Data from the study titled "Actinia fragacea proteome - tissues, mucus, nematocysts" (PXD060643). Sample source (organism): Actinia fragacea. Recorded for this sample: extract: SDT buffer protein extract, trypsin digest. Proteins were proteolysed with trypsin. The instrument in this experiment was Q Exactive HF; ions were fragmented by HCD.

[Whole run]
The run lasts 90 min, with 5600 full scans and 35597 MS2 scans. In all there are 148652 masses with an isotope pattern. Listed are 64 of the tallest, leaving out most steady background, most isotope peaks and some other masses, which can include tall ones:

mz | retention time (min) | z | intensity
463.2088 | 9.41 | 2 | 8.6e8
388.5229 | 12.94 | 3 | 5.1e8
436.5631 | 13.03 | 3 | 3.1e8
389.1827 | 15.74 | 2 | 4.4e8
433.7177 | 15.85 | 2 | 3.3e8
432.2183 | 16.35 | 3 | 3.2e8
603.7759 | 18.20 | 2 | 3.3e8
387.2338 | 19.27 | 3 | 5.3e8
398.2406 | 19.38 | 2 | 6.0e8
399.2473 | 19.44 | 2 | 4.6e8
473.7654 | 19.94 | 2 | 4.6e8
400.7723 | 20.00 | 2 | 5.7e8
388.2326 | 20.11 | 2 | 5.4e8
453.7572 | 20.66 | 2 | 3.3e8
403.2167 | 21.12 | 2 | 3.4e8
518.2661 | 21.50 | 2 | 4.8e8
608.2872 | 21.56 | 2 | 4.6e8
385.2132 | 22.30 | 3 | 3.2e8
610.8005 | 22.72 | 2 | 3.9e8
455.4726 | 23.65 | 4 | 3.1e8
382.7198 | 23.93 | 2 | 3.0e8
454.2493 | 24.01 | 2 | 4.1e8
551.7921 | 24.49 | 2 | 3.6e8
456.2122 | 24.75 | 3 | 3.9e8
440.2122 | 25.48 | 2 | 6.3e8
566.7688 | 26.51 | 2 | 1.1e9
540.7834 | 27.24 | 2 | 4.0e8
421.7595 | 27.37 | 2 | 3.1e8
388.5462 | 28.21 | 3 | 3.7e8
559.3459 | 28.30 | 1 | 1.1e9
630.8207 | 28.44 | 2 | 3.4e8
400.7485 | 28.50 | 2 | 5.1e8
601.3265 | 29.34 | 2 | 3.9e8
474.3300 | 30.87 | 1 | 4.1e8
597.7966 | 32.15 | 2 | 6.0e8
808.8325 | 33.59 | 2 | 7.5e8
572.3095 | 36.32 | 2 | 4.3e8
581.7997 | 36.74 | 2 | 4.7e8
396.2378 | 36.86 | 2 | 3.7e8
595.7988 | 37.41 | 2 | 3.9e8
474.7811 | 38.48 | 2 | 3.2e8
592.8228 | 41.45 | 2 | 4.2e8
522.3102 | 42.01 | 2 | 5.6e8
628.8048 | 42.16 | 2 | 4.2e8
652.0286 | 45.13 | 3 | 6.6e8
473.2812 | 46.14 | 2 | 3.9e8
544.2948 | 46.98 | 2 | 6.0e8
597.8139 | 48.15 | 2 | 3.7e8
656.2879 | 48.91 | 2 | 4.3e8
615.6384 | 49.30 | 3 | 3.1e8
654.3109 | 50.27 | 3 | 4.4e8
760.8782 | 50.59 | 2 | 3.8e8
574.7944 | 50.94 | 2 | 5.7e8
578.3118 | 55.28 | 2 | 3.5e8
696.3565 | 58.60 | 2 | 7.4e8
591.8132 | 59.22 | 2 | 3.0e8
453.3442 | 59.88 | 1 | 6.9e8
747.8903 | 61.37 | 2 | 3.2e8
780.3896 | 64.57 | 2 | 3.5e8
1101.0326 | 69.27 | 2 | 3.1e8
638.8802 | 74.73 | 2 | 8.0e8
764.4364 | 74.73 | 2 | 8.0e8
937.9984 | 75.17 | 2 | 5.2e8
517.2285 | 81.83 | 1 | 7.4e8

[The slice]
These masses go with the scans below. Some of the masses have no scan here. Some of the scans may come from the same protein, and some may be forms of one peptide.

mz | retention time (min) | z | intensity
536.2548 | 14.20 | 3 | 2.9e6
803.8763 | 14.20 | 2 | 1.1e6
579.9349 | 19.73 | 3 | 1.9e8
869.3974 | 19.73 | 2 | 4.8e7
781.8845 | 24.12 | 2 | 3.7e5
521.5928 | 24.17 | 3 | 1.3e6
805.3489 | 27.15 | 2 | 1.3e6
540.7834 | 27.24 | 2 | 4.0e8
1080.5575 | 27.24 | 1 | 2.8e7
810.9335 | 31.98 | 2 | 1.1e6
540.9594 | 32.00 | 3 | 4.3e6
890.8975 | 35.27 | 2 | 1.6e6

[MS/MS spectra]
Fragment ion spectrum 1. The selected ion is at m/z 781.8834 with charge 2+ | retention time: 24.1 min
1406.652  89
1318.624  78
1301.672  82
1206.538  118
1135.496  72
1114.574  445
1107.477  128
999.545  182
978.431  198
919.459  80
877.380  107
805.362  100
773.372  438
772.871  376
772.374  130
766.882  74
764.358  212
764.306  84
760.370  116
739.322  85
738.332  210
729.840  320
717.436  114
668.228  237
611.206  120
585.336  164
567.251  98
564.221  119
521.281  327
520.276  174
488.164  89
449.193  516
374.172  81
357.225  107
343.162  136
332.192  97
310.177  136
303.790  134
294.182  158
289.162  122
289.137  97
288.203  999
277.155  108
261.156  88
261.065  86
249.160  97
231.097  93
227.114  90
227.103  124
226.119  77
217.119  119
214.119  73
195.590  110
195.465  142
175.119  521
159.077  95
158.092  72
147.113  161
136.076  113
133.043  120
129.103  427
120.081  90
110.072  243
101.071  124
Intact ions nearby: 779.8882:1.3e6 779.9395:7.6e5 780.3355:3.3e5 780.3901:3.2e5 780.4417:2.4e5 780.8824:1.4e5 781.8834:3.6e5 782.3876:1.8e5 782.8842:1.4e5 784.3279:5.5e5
Candidate sequences:
  LSRVETALEDC[+57.0215]NR: 99%
Source protein: Major antigen-like (LOC116302485, A0A6P8ILG1, Actinia tenebrosa)
Fragment annotation: 175.119 y1, 449.193 y3, 1114.574 b10, 773.372 parent-NH3++, 772.871 parent-H2O++, 978.431 y8, 999.545 b9, 585.336 b5, 1107.477 y9, 289.162 y2, 133.043 C(cam) immonium, 564.221 y4, 1206.538 y10, 877.380 y7, 357.225 b3, 158.092 y1-NH3

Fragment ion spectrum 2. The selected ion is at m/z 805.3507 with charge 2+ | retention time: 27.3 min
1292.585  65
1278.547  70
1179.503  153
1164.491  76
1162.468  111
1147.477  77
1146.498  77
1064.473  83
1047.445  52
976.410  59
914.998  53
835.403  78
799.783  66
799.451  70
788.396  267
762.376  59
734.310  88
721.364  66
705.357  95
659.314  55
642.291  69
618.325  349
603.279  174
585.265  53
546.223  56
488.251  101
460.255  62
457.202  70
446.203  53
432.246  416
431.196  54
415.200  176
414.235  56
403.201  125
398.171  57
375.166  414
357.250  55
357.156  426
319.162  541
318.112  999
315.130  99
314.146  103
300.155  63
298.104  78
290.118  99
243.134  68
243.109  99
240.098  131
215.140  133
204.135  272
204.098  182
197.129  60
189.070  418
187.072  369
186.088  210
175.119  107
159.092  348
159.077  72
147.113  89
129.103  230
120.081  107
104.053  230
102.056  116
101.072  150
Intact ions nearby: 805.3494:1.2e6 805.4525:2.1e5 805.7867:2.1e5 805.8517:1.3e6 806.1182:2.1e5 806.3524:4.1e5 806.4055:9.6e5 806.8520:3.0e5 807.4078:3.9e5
Candidate sequences:
  MGEIDNDNKFNQQG: 99%
Source protein: Major antigen-like (LOC116302485, A0A6P8ILG1, Actinia tenebrosa)
Fragment annotation: 318.112 b3, 189.070 b2, 187.072 y2-NH3, 104.053 M immonium, 186.088 y2-H2O, 204.098 y2, 1179.503 y10, 101.072 Q immonium, 403.201 a4, 102.056 E immonium, 1162.468 y10-NH3, 120.081 F immonium, 314.146 y3-H2O, 290.118 a3, 315.130 y3-NH3, 1064.473 y9, 835.403 y7, 1146.498 b10-H2O, 1147.477 b10-NH3, 1164.491 b10, 1278.547 b11, 721.364 y6, 1292.585 y11, 300.155 internal GEI, 546.223 b5, 431.196 b4, 446.203 y4, 1047.445 y9-NH3

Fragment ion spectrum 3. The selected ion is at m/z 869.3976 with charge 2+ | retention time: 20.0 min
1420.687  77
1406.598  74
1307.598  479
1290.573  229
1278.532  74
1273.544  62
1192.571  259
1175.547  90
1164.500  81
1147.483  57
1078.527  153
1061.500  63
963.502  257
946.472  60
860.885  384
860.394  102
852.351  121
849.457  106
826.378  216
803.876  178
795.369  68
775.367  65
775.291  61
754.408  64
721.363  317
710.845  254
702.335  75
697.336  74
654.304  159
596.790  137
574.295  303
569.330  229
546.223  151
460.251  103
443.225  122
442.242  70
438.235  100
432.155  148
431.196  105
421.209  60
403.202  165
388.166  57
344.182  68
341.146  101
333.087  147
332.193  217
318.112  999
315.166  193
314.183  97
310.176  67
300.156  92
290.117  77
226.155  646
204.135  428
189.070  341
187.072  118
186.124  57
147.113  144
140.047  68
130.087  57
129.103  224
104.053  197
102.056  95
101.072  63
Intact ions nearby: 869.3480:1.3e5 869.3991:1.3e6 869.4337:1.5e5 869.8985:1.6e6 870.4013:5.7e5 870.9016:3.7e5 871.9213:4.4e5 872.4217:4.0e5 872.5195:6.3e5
Relative to scan 2, this peptide measures about 128.09 Da heavier. Recurring here: that scan's b2, b3, b4, b5, b10 and b11. Moved by the same mass: scan 2's y2 to 332.193 (y3 here), y4 to 574.295 (y5 here), y6 to 849.457 (y7 here), y7 to 963.502 (y8 here), y9 to 1192.571 (y10 here).
Candidate sequences:
  MGEIDNDNKFNQQGK: 99%
Source protein: Major antigen-like (LOC116302485, A0A6P8ILG1, Actinia tenebrosa)
Fragment annotation: 318.112 b3, 1307.598 y11, 204.135 y2, 860.885 parent-NH3++, 189.070 b2, 721.363 y6, 574.295 y5, 1192.571 y10, 963.502 y8, 710.845 y12++, 1290.573 y11-NH3, 129.103 y1-H2O, 332.193 y3, 104.053 M immonium, 315.166 y3-NH3, 803.876 y14++, 403.202 a4, 654.304 y11++, 1078.527 y9, 546.223 b5, 147.113 y1, 596.790 y10++, 443.225 y4-NH3, 187.072 internal GE, 849.457 y7, 431.196 b4, 460.251 y4, 860.394 parent-H2O++, 314.183 y3-H2O, 102.056 E immonium, 300.156 internal GEI, 1175.547 y10-NH3, 1164.500 b10, 290.117 a3, 1420.687 y12, 702.335 y12-NH3++, 1278.532 b11, 1406.598 b12, 442.242 y4-H2O, 795.369 y14-NH3++, 775.367 y13++, 1061.500 y9-NH3, 101.072 Q immonium, 775.291 b7, 946.472 y8-NH3, 130.087 y1-NH3, 186.124 y2-H2O, 1147.483 b10-NH3

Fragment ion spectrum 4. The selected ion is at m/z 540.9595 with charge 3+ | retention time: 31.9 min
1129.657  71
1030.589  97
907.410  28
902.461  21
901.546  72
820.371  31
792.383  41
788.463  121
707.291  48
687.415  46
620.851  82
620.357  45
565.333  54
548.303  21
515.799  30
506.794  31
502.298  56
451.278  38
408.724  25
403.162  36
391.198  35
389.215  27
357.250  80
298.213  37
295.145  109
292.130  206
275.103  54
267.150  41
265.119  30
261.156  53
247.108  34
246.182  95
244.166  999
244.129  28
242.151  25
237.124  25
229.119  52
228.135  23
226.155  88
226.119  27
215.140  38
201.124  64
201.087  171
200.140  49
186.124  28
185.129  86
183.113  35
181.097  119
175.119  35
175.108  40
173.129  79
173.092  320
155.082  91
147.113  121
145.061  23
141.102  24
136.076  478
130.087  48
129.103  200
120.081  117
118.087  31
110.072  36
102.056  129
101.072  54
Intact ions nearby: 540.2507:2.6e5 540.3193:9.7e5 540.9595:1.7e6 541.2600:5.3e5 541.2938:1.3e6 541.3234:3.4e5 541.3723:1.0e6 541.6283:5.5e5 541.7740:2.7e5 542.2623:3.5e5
Candidate sequences:
  AEYQVEITK[+57.0215]LQNK: 90%
Source protein: Major antigen-like (LOC116302485, A0A6P8ILG1, Actinia tenebrosa)
Fragment annotation: 136.076 Y immonium, 173.092 a2, 129.103 y1-H2O, 201.087 b2, 102.056 E immonium, 788.463 y6, 147.113 y1, 1030.589 y8, 620.851 y10-NH3++, 901.546 y7, 1129.657 y9, 502.298 y4, 101.072 Q immonium, 565.333 y9++, 261.156 y2, 130.087 y1-NH3, 687.415 y5, 620.357 y10-H2O++, 451.278 y7++, 391.198 internal YQV, 506.794 y8-H2O++, 515.799 y8++, 244.129 y2-NH3, 389.215 y3

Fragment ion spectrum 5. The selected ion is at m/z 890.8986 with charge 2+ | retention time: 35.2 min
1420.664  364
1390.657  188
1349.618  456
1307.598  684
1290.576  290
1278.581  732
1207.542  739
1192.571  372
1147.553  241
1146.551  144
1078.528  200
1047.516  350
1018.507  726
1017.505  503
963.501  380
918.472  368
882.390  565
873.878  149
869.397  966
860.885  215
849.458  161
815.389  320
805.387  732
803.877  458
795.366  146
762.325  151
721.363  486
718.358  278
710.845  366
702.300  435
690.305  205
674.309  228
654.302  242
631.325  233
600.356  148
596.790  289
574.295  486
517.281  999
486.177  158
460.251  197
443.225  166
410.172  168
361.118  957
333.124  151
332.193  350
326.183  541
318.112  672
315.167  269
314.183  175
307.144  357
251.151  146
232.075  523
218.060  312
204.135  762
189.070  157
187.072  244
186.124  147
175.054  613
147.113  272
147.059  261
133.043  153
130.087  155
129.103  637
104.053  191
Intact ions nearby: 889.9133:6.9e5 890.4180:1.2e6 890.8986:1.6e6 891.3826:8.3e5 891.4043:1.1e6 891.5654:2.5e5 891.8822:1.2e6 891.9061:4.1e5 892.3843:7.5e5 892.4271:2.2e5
Against scan 3, this peptide measures about 43.00 Da heavier. The peaks in common include that scan's y8, y9, y10, y10++, y11, y11++, y12++ and y14++. Moved by the same mass: that scan's b2 to 232.075, b3 to 361.118.
Candidate sequences:
  [+43.0058]-MGEIDNDNKFNQQGK: 90%
Source protein: Major antigen-like (LOC116302485, A0A6P8ILG1, Actinia tenebrosa)
Fragment annotation: 361.118 b3, 204.135 y2, 1307.598 y11, 129.103 y1-H2O, 175.054 b1, 882.390 parent-NH3++, 232.075 b2, 574.295 y5, 721.363 y6, 803.877 y14++, 963.501 y8, 1192.571 y10, 710.845 y12++, 332.193 y3, 1290.576 y11-NH3, 596.790 y10++, 147.113 y1, 315.167 y3-NH3, 147.059 a1, 187.072 internal GE, 654.302 y11++, 1078.528 y9, 460.251 y4, 104.053 M immonium, 314.183 y3-H2O, 443.225 y4-NH3, 849.458 y7, 130.087 y1-NH3, 333.124 a3, 186.124 y2-H2O, 795.366 y14-NH3++

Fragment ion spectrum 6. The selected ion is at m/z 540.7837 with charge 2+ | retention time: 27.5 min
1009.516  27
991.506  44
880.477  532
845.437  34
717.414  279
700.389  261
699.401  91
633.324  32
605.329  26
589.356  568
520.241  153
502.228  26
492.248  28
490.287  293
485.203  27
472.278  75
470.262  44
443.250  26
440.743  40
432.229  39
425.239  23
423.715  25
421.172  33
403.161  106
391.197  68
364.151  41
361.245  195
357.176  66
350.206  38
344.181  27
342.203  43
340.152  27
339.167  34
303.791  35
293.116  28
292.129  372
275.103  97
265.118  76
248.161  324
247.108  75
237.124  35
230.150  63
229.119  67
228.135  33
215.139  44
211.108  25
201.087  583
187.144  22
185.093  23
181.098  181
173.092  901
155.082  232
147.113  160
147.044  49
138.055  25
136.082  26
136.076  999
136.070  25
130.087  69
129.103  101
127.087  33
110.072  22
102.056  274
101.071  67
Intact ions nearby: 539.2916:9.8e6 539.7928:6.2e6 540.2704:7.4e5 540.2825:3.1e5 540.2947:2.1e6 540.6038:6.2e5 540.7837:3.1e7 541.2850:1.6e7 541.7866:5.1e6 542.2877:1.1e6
Against scan 4, the neutral mass is about 540.30 Da lighter. Recurring here: that scan's b2 and y1. Shifted by that mass: scan 4's y6 to 248.161 (y2 here), y7 to 361.245 (y3 here), y8 to 490.287 (y4 here), y9 to 589.356 (y5 here).
Candidate sequences:
  AEYQVEITK: 99%
Source protein: Major antigen-like (LOC116302485, A0A6P8ILG1, Actinia tenebrosa)
Fragment annotation: 136.076 Y immonium, 173.092 a2, 201.087 b2, 589.356 y5, 880.477 y7, 292.129 internal YQ, 248.161 y2, 490.287 y4, 717.414 y6, 102.056 E immonium, 700.389 y6-NH3, 361.245 y3, 147.113 y1, 520.241 internal EYQV, 403.161 internal EYQ-H2O, 129.103 y1-H2O, 275.103 internal EY-H2O, 699.401 y6-H2O, 265.118 internal EY-CO, 472.278 y4-H2O, 130.087 y1-NH3, 391.197 internal YQV, 229.119 internal VE, 101.071 Q immonium, 357.176 internal QVE, 230.150 y2-H2O, 215.139 internal IT, 470.262 internal QVEI, 991.506 y8-H2O, 342.203 internal VEI, 364.151 b3, 440.743 y7++, 432.229 y7-NH3++, 350.206 y6-H2O++, 339.167 internal QVE-H2O, 421.172 internal EYQ, 228.135 internal QV, 293.116 internal EY, 1009.516 y8, 344.181 internal EIT, 443.250 internal VEIT, 211.108 internal VE-H2O, 187.144 internal IT-CO

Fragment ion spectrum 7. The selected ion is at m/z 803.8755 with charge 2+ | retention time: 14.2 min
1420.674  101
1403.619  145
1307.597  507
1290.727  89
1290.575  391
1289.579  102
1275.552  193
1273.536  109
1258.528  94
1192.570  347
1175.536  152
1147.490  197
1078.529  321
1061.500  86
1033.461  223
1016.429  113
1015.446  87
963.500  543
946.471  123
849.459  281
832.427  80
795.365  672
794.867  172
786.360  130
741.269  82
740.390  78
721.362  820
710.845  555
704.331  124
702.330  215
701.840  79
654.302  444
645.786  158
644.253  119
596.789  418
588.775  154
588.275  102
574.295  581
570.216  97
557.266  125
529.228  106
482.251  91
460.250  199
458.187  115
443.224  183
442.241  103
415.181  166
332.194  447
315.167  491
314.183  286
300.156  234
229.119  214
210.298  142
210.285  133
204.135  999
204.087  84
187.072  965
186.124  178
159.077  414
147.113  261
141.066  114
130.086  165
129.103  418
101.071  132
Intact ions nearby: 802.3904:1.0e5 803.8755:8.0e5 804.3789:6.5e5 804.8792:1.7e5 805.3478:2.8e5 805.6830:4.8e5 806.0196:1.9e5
Relative to scan 3, this peptide measures about 131.04 Da lighter. Shared peaks include that scan's y8, y9, y10, y10++, y11, y11++, y12 and y12++. Shifted by that mass: that scan's b3 to 187.072 (b2 here), b4 to 300.156 (b3 here), b5 to 415.181 (b4 here), b7 to 644.253 (b6 here), b10 to 1033.461 (b9 here).
Candidate sequences:
  GEIDNDNKFNQQGK: 99%
Source protein: Major antigen-like (LOC116302485, A0A6P8ILG1, Actinia tenebrosa)
Fragment annotation: 204.135 y2, 187.072 b2, 721.362 y6, 795.365 parent-NH3++, 574.295 y5, 710.845 y12++, 963.500 y8, 1307.597 y11, 315.167 y3-NH3, 332.194 y3, 654.302 y11++, 129.103 y1-H2O, 596.789 y10++, 159.077 a2, 1290.575 y11-NH3, 1192.570 y10, 1078.529 y9, 314.183 y3-H2O, 849.459 y7, 147.113 y1, 300.156 b3, 1033.461 b9, 702.330 y12-NH3++, 229.119 internal ID, 460.250 y4, 1275.552 b11, 443.224 y4-NH3, 186.124 y2-H2O, 794.867 parent-H2O++, 415.181 b4, 130.086 y1-NH3, 645.786 y11-NH3++, 1175.536 y10-NH3, 1403.619 b12, 101.071 Q immonium, 557.266 y5-NH3, 704.331 y6-NH3, 946.471 y8-NH3, 644.253 b6, 458.187 internal IDND, 1016.429 b9-NH3, 529.228 b5, 442.241 y4-H2O, 588.275 y10-NH3++, 1289.579 y11-H2O, 1420.674 y12, 1258.528 b11-NH3, 482.251 y8++, 1015.446 b9-H2O, 1061.500 y9-NH3, 741.269 b7-NH3, 832.427 y7-NH3, 701.840 y12-H2O++

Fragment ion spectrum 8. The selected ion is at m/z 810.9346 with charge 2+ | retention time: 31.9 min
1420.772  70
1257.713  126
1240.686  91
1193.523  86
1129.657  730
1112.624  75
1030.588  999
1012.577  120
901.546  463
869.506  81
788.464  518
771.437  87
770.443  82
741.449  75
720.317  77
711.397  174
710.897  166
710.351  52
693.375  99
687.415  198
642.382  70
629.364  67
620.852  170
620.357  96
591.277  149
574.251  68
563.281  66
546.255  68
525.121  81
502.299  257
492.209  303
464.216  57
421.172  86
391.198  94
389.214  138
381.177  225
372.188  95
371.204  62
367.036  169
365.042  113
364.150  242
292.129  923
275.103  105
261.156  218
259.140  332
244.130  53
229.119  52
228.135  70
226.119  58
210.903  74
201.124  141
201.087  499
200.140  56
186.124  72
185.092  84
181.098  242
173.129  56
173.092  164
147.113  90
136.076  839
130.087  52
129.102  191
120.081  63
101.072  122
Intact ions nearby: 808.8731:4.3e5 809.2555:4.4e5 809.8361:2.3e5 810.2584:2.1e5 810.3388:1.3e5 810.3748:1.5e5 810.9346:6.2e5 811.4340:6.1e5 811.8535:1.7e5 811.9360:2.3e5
The same neutral mass as scan 4, at another charge and at about the same time. Shared peaks include that scan's y2, y3, y4, y5, y6, y7, y8 and y9.
Candidate sequences:
  AEYQVEITK[+57.0215]LQNK: 90%
Source protein: Major antigen-like (LOC116302485, A0A6P8ILG1, Actinia tenebrosa)
Fragment annotation: 1030.588 y8, 292.129 internal YQ, 136.076 Y immonium, 1129.657 y9, 788.464 y6, 201.087 b2, 901.546 y7, 492.209 b4, 502.299 y4, 364.150 b3, 261.156 y2, 687.415 y5, 129.102 y1-H2O, 711.397 y11++ M+1, 620.852 y10-NH3++, 710.897 y11++, 173.092 a2, 591.277 b5, 201.124 internal VE-CO, 389.214 y3, 1257.713 y10, 101.072 Q immonium, 1012.577 y8-H2O, 620.357 y10-H2O++, 372.188 y3-NH3, 391.198 internal YQV, 1240.686 y10-NH3, 147.113 y1, 771.437 y6-NH3, 421.172 internal EYQ, 720.317 b6, 1112.624 y9-NH3, 1420.772 y11, 228.135 internal QV, 574.251 b5-NH3, 629.364 y10++, 563.281 a5, 371.204 y3-H2O, 464.216 a4, 200.140 internal QV-CO, 244.130 y2-NH3, 229.119 internal VE, 130.087 y1-NH3

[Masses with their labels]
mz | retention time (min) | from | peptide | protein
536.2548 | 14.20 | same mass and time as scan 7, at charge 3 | GEIDNDNKFNQQGK | Major antigen-like (A0A6P8ILG1)
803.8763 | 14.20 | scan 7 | GEIDNDNKFNQQGK | Major antigen-like (A0A6P8ILG1)
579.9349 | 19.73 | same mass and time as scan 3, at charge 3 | MGEIDNDNKFNQQGK | Major antigen-like (A0A6P8ILG1)
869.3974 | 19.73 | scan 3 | MGEIDNDNKFNQQGK | Major antigen-like (A0A6P8ILG1)
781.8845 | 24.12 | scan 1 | LSRVETALEDC[+57.0215]NR | Major antigen-like (A0A6P8ILG1)
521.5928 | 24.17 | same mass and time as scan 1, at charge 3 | LSRVETALEDC[+57.0215]NR | Major antigen-like (A0A6P8ILG1)
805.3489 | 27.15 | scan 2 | MGEIDNDNKFNQQG | Major antigen-like (A0A6P8ILG1)
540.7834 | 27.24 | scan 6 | AEYQVEITK | Major antigen-like (A0A6P8ILG1)
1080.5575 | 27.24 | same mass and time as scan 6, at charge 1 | AEYQVEITK | Major antigen-like (A0A6P8ILG1)
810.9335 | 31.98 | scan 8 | AEYQVEITK[+57.0215]LQNK | Major antigen-like (A0A6P8ILG1)
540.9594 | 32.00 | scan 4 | AEYQVEITK[+57.0215]LQNK | Major antigen-like (A0A6P8ILG1)
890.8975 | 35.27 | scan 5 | [+43.0058]-MGEIDNDNKFNQQGK | Major antigen-like (A0A6P8ILG1)

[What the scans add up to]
- Scans 1, 2, 3, 4, 5, 6, 7 and 8: 6 peptides of Major antigen-like (LOC116302485, A0A6P8ILG1, Actinia tenebrosa). These scans cover residues 2639-2679 of its 2835 residues.